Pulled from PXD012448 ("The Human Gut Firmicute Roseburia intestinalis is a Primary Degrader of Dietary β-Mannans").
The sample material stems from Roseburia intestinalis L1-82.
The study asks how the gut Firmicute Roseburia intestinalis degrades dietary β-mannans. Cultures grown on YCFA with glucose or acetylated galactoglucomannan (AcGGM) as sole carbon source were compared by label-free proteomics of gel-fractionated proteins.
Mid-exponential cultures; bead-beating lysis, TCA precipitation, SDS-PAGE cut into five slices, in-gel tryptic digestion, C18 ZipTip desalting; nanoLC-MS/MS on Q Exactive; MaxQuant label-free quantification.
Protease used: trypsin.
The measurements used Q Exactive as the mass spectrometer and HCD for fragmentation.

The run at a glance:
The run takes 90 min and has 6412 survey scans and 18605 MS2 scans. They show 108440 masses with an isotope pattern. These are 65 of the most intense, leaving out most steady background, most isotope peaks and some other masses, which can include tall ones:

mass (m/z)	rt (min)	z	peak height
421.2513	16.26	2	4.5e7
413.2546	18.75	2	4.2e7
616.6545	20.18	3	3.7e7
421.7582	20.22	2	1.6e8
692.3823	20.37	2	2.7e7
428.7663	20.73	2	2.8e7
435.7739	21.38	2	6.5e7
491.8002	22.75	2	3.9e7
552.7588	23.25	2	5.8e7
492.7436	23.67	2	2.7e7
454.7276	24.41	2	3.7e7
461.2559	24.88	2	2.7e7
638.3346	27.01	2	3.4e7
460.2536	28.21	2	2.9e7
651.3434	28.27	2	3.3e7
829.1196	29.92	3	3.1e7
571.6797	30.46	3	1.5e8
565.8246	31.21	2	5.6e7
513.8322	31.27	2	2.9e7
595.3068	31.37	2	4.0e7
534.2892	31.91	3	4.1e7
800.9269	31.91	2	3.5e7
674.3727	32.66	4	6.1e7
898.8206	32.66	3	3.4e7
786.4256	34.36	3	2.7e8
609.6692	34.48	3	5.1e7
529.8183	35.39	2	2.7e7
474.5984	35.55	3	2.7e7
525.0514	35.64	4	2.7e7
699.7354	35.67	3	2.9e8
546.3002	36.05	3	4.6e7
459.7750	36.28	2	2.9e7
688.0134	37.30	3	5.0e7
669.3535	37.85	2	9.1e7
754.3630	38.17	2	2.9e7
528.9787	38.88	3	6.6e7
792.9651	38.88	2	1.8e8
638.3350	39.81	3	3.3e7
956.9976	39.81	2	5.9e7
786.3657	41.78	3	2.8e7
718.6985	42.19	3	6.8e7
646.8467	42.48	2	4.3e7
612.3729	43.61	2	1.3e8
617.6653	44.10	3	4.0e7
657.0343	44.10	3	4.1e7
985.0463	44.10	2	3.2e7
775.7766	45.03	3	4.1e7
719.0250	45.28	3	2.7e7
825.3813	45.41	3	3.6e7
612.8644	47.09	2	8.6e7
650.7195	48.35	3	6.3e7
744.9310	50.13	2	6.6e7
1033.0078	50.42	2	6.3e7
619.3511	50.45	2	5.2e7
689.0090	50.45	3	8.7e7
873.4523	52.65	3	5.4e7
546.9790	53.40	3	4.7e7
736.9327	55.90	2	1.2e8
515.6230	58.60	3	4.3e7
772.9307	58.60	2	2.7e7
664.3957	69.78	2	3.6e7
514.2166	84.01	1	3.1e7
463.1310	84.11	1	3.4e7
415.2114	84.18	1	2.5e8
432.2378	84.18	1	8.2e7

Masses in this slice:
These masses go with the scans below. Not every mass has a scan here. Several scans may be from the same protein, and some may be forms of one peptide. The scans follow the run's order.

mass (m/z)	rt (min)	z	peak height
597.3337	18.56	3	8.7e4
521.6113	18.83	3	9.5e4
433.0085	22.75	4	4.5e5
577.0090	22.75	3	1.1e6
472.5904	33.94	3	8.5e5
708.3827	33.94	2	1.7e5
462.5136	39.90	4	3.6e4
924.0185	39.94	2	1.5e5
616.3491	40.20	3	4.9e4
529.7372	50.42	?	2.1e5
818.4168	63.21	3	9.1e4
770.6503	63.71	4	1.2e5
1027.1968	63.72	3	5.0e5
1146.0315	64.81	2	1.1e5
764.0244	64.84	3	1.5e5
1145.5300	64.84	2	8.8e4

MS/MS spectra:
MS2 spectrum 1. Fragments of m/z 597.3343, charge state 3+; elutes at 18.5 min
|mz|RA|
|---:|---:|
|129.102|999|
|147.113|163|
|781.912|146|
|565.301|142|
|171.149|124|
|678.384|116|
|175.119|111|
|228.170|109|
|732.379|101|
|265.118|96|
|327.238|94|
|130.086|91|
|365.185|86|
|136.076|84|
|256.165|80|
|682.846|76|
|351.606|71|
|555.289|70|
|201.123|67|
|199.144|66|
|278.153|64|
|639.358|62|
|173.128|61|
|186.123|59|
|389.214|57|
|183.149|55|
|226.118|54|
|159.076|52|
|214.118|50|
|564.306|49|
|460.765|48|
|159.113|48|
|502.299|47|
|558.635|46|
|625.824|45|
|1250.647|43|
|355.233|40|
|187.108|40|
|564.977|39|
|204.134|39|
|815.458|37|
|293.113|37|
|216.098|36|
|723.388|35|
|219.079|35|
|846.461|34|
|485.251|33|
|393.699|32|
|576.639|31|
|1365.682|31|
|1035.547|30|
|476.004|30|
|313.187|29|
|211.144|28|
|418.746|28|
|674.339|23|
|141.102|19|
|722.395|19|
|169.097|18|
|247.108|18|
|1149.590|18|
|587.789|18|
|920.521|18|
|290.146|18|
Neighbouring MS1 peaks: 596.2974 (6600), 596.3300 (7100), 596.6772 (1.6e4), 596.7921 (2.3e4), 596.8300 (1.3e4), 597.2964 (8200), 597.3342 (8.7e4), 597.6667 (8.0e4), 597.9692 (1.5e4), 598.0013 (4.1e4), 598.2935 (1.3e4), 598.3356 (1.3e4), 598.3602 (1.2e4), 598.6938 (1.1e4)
Putative peptide: VKVVNTNDNKISLSMK [0.99]
Protein: S1 RNA-binding domain-containing protein (GCK47_07720, A0A6L6XFC5)
Assignments:
y1	147.113
y2	278.153
y3	365.185
y5	565.301
y6	678.384
y8	920.521
y8++	460.765
y9	1035.547
y10	1149.590
y11	1250.647
y11++	625.824
y12++	682.846
y13++	732.379
y14++	781.912
y15+++	564.306
b2	228.170
b3	327.238
y1-H2O	129.102
y1-NH3	130.086
b2-NH3	211.144
internal VVN	313.187

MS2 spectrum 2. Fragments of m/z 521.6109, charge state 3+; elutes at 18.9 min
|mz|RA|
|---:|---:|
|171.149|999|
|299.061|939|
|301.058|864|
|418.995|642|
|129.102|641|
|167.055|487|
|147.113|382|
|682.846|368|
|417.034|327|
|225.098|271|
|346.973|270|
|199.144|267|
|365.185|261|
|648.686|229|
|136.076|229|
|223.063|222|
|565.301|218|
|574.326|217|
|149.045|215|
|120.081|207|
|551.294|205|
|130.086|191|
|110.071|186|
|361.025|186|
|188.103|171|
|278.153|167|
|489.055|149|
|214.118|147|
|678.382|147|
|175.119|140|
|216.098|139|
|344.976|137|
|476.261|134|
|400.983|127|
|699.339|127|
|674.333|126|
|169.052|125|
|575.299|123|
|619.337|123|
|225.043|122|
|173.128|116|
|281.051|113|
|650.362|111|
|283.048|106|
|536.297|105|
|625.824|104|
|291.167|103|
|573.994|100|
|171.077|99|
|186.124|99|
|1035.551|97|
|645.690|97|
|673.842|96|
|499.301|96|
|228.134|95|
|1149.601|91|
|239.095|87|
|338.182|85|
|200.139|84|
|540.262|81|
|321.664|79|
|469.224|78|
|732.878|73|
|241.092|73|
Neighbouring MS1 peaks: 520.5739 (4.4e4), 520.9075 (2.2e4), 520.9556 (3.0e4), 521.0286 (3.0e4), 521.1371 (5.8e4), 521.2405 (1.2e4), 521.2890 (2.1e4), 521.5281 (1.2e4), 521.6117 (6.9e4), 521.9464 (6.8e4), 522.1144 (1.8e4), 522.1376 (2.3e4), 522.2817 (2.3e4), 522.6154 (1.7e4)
Against scan 1, this peptide measures about 227.17 Da lighter. The peaks in common include that scan's y2, y3, y5, y6, y9, y10, y11++ and y12++.
Putative peptide: VVNTNDNKISLSMK [0.99]
Protein: S1 RNA-binding domain-containing protein (GCK47_07720, A0A6L6XFC5)
Assignments:
y1	147.113
y2	278.153
y3	365.185
y5	565.301
y6	678.382
y9	1035.551
y10	1149.601
y10++	575.299
y11++	625.824
y12++	682.846
b2	199.144
y1-H2O	129.102
y1-NH3	130.086
y12-H2O++	673.842
y12-NH3++	674.333
a2	171.149

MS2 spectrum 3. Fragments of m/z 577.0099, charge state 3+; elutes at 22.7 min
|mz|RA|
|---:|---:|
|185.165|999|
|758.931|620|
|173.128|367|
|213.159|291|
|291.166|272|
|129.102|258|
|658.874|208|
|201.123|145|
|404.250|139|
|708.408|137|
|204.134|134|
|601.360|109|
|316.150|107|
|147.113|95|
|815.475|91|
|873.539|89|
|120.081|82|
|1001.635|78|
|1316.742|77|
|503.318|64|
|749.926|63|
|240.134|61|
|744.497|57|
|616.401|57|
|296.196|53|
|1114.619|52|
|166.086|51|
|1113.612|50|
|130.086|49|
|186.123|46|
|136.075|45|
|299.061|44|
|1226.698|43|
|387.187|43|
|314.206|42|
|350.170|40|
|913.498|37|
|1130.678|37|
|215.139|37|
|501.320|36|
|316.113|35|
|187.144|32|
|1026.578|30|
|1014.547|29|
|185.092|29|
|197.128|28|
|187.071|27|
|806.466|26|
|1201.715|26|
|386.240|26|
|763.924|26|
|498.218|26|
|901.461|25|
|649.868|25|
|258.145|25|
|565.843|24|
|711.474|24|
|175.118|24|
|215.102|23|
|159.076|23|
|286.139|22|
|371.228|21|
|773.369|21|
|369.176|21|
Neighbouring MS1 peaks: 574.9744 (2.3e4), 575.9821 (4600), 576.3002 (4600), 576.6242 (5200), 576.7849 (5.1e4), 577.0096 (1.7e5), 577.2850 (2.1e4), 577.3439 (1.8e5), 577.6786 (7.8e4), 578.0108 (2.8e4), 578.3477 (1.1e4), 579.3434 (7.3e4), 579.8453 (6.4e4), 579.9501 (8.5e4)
Putative peptide: VITVDAEKEKLVLSGK [0.99]
Protein: S1 RNA-binding domain-containing protein (GCK47_07720, A0A6L6XFC5)
Assignments:
y1	147.113
y2	204.134
y3	291.166
y4	404.250
y5	503.318
y6	616.401
y7	744.497
y8	873.539
y9	1001.635
y9++	501.320
y10	1130.678
y10++	565.843
y11	1201.715
y11++	601.360
y12	1316.742
y12++	658.874
y13++	708.408
y14++	758.931
y15++	815.475
b2	213.159
b3	314.206
b10	1113.612
b11	1226.698
y1-H2O	129.102
y1-NH3	130.086
y2-H2O	186.123
y4-H2O	386.240
y12-H2O++	649.868
y14-H2O++	749.926
y15-H2O++	806.466
b3-H2O	296.196
a2	185.165
internal DA-CO	159.076
internal TV-CO	173.128
internal DA	187.071
internal IT-CO	187.144
internal IT-H2O	197.128
internal TV	201.123
internal VD	215.102
internal IT	215.139
internal EK-H2O	240.134
internal EK	258.145
internal VDA	286.139
internal DAE	316.113
internal TVD	316.150
internal EKE-H2O	369.176
internal EKL	371.228
internal EKE	387.187
b10 M+1	1114.619

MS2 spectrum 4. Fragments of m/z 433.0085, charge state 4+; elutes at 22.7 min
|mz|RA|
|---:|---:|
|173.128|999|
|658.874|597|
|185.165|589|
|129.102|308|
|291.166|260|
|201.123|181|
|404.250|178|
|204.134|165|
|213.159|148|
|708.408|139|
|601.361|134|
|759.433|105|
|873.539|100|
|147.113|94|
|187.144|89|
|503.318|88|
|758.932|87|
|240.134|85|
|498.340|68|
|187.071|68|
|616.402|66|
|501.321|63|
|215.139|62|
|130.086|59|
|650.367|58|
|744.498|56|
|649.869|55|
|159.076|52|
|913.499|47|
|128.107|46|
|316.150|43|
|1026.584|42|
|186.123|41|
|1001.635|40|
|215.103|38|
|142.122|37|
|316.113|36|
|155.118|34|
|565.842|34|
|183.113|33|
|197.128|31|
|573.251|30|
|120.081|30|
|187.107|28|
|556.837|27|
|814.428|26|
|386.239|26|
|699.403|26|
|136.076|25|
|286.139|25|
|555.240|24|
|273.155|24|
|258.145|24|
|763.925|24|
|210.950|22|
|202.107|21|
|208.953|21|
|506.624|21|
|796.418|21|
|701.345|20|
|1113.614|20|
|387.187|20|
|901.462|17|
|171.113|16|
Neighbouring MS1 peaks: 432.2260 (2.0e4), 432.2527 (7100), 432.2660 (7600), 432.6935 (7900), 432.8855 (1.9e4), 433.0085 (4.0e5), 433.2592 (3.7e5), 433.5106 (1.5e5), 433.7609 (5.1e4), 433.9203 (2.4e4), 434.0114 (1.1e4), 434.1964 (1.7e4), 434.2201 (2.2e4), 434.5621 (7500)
The same neutral mass as scan 3, at another charge and at about the same time. Recurring here: that scan's y8, y9, y9++, y10++, y11++, y12++, y13++ and y14++.
Putative peptide: VITVDAEKEKLVLSGK [0.99]
Protein: S1 RNA-binding domain-containing protein (GCK47_07720, A0A6L6XFC5)
Assignments:
y1	147.113
y2	204.134
y3	291.166
y4	404.250
y5	503.318
y6	616.402
y7	744.498
y8	873.539
y9	1001.635
y9++	501.321
y10++	565.842
y11++	601.361
y12++	658.874
y13++	708.408
y14++	758.932
b2	213.159
b10	1113.614
y1-H2O	129.102
y1-NH3	130.086
y2-H2O	186.123
y2-NH3	187.107
y3-H2O	273.155
y4-H2O	386.239
y10-H2O++	556.837
y12-H2O++	649.869
y12-NH3++	650.367
y13-H2O++	699.403
a2	185.165
internal DA-CO	159.076
internal TV-CO	173.128
internal TV-H2O	183.113
internal DA	187.071
internal IT-CO	187.144
internal IT-H2O	197.128
internal TV	201.123
internal VD	215.103
internal IT	215.139
internal EK-H2O	240.134
internal EK	258.145
internal VDA	286.139
internal DAE	316.113
internal TVD	316.150
internal EKE	387.187
y14++ M+1	759.433

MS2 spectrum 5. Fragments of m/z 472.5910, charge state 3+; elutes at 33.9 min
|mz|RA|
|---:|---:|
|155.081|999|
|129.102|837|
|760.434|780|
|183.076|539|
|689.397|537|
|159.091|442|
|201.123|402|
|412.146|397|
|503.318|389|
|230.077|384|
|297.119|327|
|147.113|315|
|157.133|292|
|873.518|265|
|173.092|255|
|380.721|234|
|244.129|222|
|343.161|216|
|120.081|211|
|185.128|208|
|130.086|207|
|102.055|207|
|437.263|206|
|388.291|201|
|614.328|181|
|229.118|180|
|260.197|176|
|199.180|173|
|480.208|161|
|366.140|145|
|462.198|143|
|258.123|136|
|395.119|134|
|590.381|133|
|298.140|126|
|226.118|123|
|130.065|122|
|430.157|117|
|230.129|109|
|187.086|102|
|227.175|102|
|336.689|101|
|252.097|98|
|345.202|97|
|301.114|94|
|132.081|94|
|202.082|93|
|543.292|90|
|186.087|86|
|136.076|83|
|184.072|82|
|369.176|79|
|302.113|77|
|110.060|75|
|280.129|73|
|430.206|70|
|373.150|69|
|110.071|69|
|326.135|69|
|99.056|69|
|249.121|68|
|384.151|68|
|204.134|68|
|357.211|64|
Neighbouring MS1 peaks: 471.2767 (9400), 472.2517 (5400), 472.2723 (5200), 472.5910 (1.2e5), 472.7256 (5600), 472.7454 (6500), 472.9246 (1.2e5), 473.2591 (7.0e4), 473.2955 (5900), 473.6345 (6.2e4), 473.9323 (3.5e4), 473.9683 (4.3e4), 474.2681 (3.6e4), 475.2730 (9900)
Putative peptide: EANDILAWDKLK [0.99]
Protein: S1 RNA-binding domain-containing protein (GCK47_07720, A0A6L6XFC5)
Assignments:
y1	147.113
y2	260.197
y3	388.291
y4	503.318
y5	689.397
y5++	345.202
y6	760.434
y6++	380.721
y7	873.518
y7++	437.263
b4	430.157
y1-H2O	129.102
y1-NH3	130.086
y5-NH3++	336.689
b2-H2O	183.076
b3-H2O	297.119
b4-H2O	412.146
a1	102.055
a2	173.092
internal LA-CO	157.133
internal LA	185.128
internal AN	186.087
internal IL-CO	199.180
internal DI-CO	201.123
internal ND-CO	202.082
internal IL	227.175
internal DI	229.118
internal ND	230.077
internal AW-CO	230.129
internal DK	244.129
internal AW	258.123
internal AND	301.114
internal WD	302.113
internal NDI	343.161
internal DKL	357.211
internal AWD	373.150
internal WDK	430.206
internal WDKL	543.292
imm(W)	159.091

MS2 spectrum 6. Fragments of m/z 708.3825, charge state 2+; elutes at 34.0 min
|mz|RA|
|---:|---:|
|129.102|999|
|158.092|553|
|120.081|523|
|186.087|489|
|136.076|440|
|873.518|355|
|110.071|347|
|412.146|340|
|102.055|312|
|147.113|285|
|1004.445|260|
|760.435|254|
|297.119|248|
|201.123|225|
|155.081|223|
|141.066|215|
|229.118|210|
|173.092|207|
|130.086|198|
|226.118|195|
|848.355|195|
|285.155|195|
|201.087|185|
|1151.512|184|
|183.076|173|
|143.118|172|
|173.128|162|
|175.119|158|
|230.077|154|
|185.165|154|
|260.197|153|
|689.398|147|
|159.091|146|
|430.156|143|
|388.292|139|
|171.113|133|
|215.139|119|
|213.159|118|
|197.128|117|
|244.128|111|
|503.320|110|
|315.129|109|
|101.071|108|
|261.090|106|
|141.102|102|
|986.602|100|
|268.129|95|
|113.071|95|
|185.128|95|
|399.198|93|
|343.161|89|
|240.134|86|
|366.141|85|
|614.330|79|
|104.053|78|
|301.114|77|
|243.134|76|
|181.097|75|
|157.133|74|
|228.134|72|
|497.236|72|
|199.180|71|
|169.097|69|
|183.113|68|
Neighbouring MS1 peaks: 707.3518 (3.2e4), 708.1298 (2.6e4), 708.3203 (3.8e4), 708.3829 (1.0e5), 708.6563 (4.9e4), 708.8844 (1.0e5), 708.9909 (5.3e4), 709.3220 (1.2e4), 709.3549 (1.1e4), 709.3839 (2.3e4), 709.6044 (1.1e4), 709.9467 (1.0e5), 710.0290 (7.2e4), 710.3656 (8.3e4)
Same neutral mass as scan 5, at another charge and at about the same time. Shared peaks include that scan's b4, y1, y2, y3, y4, y5, y6 and y7.
Putative peptide: EANDILAWDKLK [0.99]
Protein: S1 RNA-binding domain-containing protein (GCK47_07720, A0A6L6XFC5)
Assignments:
y1	147.113
y2	260.197
y3	388.292
y4	503.320
y5	689.398
y6	760.435
y7	873.518
y8	986.602
b2	201.087
b3	315.129
b4	430.156
y1-H2O	129.102
y1-NH3	130.086
b2-H2O	183.076
b3-H2O	297.119
b4-H2O	412.146
a1	102.055
a2	173.092
internal AND	301.114
internal NDI	343.161
imm(W)	159.091

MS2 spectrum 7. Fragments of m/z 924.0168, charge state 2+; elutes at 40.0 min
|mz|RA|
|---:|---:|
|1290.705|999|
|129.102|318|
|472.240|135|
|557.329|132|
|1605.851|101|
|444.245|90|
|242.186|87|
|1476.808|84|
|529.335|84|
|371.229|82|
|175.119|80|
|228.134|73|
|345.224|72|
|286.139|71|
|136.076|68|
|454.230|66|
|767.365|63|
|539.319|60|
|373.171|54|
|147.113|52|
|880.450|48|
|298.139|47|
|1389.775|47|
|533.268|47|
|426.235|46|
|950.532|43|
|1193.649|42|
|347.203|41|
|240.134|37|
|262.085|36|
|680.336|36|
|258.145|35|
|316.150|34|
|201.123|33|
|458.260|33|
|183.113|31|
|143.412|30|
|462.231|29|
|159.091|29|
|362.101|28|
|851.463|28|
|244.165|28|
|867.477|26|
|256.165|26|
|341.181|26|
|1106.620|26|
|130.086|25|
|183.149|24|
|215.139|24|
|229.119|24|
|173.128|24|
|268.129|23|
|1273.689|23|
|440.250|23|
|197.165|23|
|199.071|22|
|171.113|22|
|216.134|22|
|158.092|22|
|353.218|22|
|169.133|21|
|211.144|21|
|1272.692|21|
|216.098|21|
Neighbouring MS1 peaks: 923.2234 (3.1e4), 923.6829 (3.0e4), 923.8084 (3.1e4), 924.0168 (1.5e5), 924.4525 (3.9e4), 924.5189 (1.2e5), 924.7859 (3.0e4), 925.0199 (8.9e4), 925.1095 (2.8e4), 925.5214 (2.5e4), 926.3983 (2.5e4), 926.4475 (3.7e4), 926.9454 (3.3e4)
Putative peptide: IKESVPSGVVTYLEGIR [0.99]
Protein: S1 RNA-binding domain-containing protein (GCK47_07720, A0A6L6XFC5)
Assignments:
y1	175.119
y3	345.224
y7	851.463
y8	950.532
y10	1106.620
y11	1193.649
y12	1290.705
y13	1389.775
y14	1476.808
y15	1605.851
y16++	867.477
b2	242.186
b3	371.229
b4	458.260
b5	557.329
y1-NH3	158.092
y12-H2O	1272.692
y12-NH3	1273.689
b3-H2O	353.218
b4-H2O	440.250
b5-H2O	539.319
a5	529.335
internal GI	171.113
internal VT-CO	173.128
internal VT-H2O	183.113
internal VT	201.123
internal KE-H2O	240.134
internal GVV	256.165
internal KE	258.145
internal ESV-H2O	298.139
internal ESV	316.150
internal VPSG	341.181
internal KESV	444.245
imm(Y)	136.076

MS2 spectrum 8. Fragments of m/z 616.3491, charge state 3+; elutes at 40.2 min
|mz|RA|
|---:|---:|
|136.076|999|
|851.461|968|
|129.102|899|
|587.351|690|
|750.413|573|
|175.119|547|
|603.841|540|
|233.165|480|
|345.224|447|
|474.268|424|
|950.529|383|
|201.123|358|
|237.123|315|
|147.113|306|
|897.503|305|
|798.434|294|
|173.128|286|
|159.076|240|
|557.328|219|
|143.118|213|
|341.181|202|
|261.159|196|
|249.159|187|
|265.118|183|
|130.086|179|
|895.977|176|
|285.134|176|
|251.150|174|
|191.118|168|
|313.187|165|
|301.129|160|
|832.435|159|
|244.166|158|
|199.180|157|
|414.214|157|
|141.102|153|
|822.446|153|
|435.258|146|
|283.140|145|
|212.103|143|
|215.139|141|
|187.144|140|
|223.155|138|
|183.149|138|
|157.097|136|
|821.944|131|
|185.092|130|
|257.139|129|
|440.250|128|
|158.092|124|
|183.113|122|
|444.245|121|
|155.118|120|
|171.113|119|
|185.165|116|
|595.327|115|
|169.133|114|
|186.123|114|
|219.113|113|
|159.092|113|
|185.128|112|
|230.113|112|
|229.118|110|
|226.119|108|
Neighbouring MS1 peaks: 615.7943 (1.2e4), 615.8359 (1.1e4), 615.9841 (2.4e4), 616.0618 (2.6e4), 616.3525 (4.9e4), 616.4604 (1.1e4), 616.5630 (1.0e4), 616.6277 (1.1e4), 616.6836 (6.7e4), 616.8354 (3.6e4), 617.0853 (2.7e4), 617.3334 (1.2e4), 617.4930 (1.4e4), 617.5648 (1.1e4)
Same neutral mass as scan 7, at another charge and at about the same time. Shared peaks include that scan's b5, y1, y3, y7 and y8.
Putative peptide: IKESVPSGVVTYLEGIR [0.99]
Protein: S1 RNA-binding domain-containing protein (GCK47_07720, A0A6L6XFC5)
Assignments:
y1	175.119
y3	345.224
y4	474.268
y5	587.351
y6	750.413
y7	851.461
y8	950.529
b5	557.328
b8	798.434
b9	897.503
y1-NH3	158.092
b4-H2O	440.250
internal VPSG	341.181
internal KESV	444.245
imm(Y)	136.076

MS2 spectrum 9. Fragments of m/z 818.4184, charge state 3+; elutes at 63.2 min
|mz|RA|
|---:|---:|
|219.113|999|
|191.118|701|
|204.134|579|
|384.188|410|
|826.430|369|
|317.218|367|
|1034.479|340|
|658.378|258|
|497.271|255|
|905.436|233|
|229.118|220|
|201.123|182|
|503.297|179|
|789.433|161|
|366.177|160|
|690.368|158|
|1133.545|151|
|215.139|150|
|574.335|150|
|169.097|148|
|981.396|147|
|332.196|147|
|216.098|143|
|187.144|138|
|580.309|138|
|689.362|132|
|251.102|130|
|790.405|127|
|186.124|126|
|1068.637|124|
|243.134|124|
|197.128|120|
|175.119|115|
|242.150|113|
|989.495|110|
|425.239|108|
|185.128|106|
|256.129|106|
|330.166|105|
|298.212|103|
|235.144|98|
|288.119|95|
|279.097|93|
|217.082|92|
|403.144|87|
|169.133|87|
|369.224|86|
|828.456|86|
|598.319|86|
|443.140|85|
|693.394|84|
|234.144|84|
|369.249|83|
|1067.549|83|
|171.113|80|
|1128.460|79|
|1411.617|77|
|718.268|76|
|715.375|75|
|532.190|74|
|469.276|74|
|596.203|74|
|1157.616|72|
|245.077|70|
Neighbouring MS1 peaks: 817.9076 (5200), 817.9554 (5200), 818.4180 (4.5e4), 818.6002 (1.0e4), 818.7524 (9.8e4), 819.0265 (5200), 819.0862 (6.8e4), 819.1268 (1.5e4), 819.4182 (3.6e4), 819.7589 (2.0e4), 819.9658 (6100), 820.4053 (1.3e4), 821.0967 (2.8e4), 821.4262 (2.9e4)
Putative peptide: AFIPASQITLDYVEDTDAWIGK [0.99]
Protein: S1 RNA-binding domain-containing protein (GCK47_07720, A0A6L6XFC5)
Assignments:
y2	204.134
y3	317.218
y4	503.297
y5	574.335
y6	689.362
y7	790.405
y8	905.436
y9	1034.479
y10	1133.545
b2	219.113
b3	332.196
b7	715.375
b8	828.456
b11	1157.616
y2-H2O	186.124
a2	191.118
internal PA	169.097
internal IG	171.113
internal IT-CO	187.144
internal IT-H2O	197.128
internal LD-CO	201.123
internal IT	215.139
internal SQ	216.098
internal DT	217.082
internal LD	229.118
internal QI	242.150
internal ED	245.077
internal DY-CO	251.102
internal PAS	256.129
internal DY	279.097
internal TDA	288.119
internal TLD	330.166
internal PASQ	384.188
internal DTDA	403.144
internal PASQI	497.271
internal PASQIT	598.319

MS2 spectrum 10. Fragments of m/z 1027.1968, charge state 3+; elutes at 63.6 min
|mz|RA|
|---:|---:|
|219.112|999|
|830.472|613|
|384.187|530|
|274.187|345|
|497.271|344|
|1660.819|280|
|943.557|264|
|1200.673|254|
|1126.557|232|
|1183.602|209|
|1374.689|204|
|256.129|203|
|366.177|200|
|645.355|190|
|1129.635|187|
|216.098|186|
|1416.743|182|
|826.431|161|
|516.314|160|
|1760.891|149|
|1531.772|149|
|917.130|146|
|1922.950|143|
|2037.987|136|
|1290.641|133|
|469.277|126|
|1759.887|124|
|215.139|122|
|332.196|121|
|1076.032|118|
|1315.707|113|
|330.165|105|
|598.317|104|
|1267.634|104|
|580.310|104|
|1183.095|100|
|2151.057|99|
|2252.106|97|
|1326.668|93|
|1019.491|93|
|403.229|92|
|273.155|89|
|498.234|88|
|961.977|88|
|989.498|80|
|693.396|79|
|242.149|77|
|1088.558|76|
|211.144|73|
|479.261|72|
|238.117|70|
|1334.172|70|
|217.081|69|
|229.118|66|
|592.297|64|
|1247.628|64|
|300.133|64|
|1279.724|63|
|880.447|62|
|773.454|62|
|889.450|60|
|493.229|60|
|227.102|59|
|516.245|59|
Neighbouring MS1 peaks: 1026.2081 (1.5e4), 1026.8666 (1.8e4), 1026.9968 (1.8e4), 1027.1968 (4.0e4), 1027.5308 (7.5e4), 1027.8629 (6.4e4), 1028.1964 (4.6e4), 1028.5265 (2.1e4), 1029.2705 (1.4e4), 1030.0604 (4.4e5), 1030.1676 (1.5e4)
Compared with scan 9, this peptide measures about 626.34 Da heavier. Recurring here: scan 9's b2 and b3. Shifted by that mass: that scan's y2 to 830.472 (y7 here), y3 to 943.557 (y8 here), y4 to 1129.635 (y9 here), y5 to 1200.673 (y10 here), y6 to 1315.707 (y11 here).
Putative peptide: AFIPASQITLDYVEDTDAWIGKEIEVR [0.99]
Protein: S1 RNA-binding domain-containing protein (GCK47_07720, A0A6L6XFC5)
Assignments:
y2	274.187
y3	403.229
y4	516.314
y5	645.355
y6	773.454
y7	830.472
y8	943.557
y9	1129.635
y10	1200.673
y11	1315.707
y12	1416.743
y13	1531.772
y14	1660.819
y15	1759.887
y15++	880.447
y16	1922.950
y16++	961.977
y17	2037.987
y17++	1019.491
y18	2151.057
y18++	1076.032
y19	2252.106
y19++	1126.557
y20++	1183.095
y22++	1290.641
y24++	1374.689
b2	219.112
b3	332.196
internal IP	211.144
internal IT	215.139
internal SQ	216.098
internal DT	217.081
internal LD	229.118
internal PAS-H2O	238.117
internal QI	242.149
internal PAS	256.129
internal TLD	330.165
internal PASQ	384.187
internal TLDY	493.229
internal PASQI	497.271
internal PASQIT	598.317
y20++ M+1	1183.602
y15 M+1	1760.891

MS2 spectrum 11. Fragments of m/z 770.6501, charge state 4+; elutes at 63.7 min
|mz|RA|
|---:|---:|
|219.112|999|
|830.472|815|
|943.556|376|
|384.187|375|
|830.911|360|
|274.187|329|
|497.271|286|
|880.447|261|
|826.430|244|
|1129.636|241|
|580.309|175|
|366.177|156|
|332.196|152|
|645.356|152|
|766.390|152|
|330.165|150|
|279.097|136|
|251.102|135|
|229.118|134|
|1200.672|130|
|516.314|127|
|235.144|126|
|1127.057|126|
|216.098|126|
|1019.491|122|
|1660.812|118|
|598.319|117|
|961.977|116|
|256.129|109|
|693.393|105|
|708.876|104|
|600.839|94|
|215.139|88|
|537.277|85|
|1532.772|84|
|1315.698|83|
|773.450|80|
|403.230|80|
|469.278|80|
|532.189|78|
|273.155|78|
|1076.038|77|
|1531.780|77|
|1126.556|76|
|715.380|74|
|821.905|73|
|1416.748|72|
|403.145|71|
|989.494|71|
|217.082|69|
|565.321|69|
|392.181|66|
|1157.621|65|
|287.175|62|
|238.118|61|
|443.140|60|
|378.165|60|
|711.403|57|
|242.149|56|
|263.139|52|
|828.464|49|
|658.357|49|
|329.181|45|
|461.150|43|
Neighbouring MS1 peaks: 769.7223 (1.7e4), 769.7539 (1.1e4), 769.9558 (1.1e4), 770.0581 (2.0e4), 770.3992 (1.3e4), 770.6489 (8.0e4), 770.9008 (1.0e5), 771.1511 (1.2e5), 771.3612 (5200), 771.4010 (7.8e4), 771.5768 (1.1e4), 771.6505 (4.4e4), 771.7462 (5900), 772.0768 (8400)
Same neutral mass as scan 10, at another charge and at about the same time. The peaks in common include that scan's y12, y13, y14, y15++, y16++, y17++, y18++ and y19++.
Putative peptide: AFIPASQITLDYVEDTDAWIGKEIEVR [0.99]
Protein: S1 RNA-binding domain-containing protein (GCK47_07720, A0A6L6XFC5)
Assignments:
y2	274.187
y3	403.230
y4	516.314
y5	645.356
y6	773.450
y7	830.472
y8	943.556
y9	1129.636
y9++	565.321
y10	1200.672
y10++	600.839
y11	1315.698
y11++	658.357
y12	1416.748
y12++	708.876
y13	1531.780
y13++	766.390
y14	1660.812
y14++	830.911
y15++	880.447
y16++	961.977
y17++	1019.491
y18++	1076.038
y19++	1126.556
b2	219.112
b3	332.196
b7	715.380
b8	828.464
b11	1157.621
y14-H2O++	821.905
internal IT	215.139
internal SQ	216.098
internal DT	217.082
internal LD	229.118
internal YV-CO	235.144
internal PAS-H2O	238.118
internal QI	242.149
internal DY-CO	251.102
internal PAS	256.129
internal YV	263.139
internal DY	279.097
internal SQI	329.181
internal TLD	330.165
internal DYV	378.165
internal PASQ	384.187
internal LDY	392.181
internal DTDA	403.145
internal EDTD	461.150
internal PASQI	497.271
internal PASQIT	598.319
y19++ M+1	1127.057
y13 M+1	1532.772

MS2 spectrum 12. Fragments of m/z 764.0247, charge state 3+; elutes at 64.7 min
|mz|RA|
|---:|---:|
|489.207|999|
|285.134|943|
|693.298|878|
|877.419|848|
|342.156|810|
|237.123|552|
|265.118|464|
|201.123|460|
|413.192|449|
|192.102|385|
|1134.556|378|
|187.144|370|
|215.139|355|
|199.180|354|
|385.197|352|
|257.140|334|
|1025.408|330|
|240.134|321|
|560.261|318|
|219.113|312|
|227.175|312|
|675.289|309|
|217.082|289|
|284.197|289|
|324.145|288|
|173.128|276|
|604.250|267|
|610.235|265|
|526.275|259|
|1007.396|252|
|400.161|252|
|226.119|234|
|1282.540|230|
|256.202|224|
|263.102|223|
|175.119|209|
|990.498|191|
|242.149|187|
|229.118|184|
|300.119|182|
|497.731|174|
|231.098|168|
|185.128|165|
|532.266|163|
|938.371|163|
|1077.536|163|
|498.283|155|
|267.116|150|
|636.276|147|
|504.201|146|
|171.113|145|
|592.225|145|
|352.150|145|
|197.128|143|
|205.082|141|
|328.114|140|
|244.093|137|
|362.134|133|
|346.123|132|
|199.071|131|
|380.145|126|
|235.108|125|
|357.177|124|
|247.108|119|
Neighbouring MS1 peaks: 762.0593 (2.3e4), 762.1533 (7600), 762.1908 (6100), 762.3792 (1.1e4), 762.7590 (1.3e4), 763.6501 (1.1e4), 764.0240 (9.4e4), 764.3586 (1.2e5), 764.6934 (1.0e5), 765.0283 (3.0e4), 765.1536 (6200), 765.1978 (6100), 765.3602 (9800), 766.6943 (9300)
Putative peptide: YTDTESTGTSLGSLLAGFHFDA [0.99]
Protein: S1 RNA-binding domain-containing protein (GCK47_07720, A0A6L6XFC5)
Assignments:
y2	205.082
y3	352.150
y4	489.207
y5	636.276
y6	693.298
y8	877.419
y9	990.498
y10	1077.536
y11	1134.556
b2	265.118
b3	380.145
b5	610.235
y6-H2O	675.289
b2-H2O	247.108
b3-H2O	362.134
b5-H2O	592.225
b9-H2O	938.371
b10-H2O	1025.408
b13-H2O	1282.540
a2	237.123
internal LAG	242.149
internal DTE-H2O	328.114
internal GFH	342.156
internal DTE	346.123
internal HFD	400.161
internal AGFH	413.192

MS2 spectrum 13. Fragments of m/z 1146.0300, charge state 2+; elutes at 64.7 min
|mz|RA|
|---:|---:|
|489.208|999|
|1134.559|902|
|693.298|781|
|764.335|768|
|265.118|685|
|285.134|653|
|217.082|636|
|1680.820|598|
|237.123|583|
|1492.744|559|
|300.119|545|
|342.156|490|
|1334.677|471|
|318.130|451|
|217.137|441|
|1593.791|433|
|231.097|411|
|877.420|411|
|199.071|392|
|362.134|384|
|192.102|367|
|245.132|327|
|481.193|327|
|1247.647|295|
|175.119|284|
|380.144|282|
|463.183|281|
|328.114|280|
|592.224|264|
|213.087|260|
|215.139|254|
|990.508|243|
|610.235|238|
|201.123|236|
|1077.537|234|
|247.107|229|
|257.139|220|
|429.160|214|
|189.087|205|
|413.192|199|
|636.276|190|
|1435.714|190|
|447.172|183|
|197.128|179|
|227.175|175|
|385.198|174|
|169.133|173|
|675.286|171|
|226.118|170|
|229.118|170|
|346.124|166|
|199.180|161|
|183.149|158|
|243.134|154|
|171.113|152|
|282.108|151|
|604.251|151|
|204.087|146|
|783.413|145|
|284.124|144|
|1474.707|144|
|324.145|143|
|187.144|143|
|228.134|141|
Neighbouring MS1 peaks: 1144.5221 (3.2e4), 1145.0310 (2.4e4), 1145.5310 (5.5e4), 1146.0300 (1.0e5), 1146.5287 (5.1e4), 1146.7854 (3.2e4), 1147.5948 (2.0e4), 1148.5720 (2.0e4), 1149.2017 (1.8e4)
Putative peptide: YTDTESTGTSLGSLLAGFHFDA via the M+1 peak [0.99]
Protein: S1 RNA-binding domain-containing protein (GCK47_07720, A0A6L6XFC5)
Assignments:
y4	489.208
y5	636.276
y6	693.298
y7	764.335
y8	877.420
y9	990.508
y10	1077.537
y11	1134.559
y12	1247.647
y13	1334.677
y14	1435.714
y15	1492.744
y16	1593.791
y17	1680.820
b2	265.118
b3	380.144
b4	481.193
b5	610.235
y6-H2O	675.286
b2-H2O	247.107
b3-H2O	362.134
b4-H2O	463.183
b5-H2O	592.224
a2	237.123
internal LG	171.113
internal ST	189.087
internal TD-H2O	199.071
internal LL-CO	199.180
internal SL	201.123
internal TE-H2O	213.087
internal TD	217.082
internal LL	227.175
internal TE	231.097
internal FH-CO	257.139
internal FH	285.134
internal TDT-H2O	300.119
internal TDT	318.130
internal DTE-H2O	328.114
internal GFH	342.156
internal DTE	346.124
internal AGFH	413.192
internal TDTE	447.172

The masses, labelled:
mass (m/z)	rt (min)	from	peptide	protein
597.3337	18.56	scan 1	VKVVNTNDNKISLSMK	S1 RNA-binding domain-containing protein (A0A6L6XFC5)
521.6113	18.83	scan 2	VVNTNDNKISLSMK	S1 RNA-binding domain-containing protein (A0A6L6XFC5)
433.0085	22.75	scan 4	VITVDAEKEKLVLSGK	S1 RNA-binding domain-containing protein (A0A6L6XFC5)
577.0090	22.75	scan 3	VITVDAEKEKLVLSGK	S1 RNA-binding domain-containing protein (A0A6L6XFC5)
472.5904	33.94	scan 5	EANDILAWDKLK	S1 RNA-binding domain-containing protein (A0A6L6XFC5)
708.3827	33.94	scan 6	EANDILAWDKLK	S1 RNA-binding domain-containing protein (A0A6L6XFC5)
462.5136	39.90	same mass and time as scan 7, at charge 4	IKESVPSGVVTYLEGIR	S1 RNA-binding domain-containing protein (A0A6L6XFC5)
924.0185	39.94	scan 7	IKESVPSGVVTYLEGIR	S1 RNA-binding domain-containing protein (A0A6L6XFC5)
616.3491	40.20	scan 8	IKESVPSGVVTYLEGIR	S1 RNA-binding domain-containing protein (A0A6L6XFC5)
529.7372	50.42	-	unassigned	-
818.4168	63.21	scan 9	AFIPASQITLDYVEDTDAWIGK	S1 RNA-binding domain-containing protein (A0A6L6XFC5)
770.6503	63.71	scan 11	AFIPASQITLDYVEDTDAWIGKEIEVR	S1 RNA-binding domain-containing protein (A0A6L6XFC5)
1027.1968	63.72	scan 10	AFIPASQITLDYVEDTDAWIGKEIEVR	S1 RNA-binding domain-containing protein (A0A6L6XFC5)
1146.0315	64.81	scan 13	YTDTESTGTSLGSLLAGFHFDA via the M+1 peak	S1 RNA-binding domain-containing protein (A0A6L6XFC5)
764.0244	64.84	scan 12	YTDTESTGTSLGSLLAGFHFDA	S1 RNA-binding domain-containing protein (A0A6L6XFC5)
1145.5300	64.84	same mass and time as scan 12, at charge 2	YTDTESTGTSLGSLLAGFHFDA	S1 RNA-binding domain-containing protein (A0A6L6XFC5)

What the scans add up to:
- Scans 1, 2, 3, 4, 5, 6, 7, 8, 9, 10, 11, 12 and 13: 8 peptides of S1 RNA-binding domain-containing protein (GCK47_07720, A0A6L6XFC5). These scans cover residues 91-102, 115-174, 247-262 and 282-303 of its 303 residues.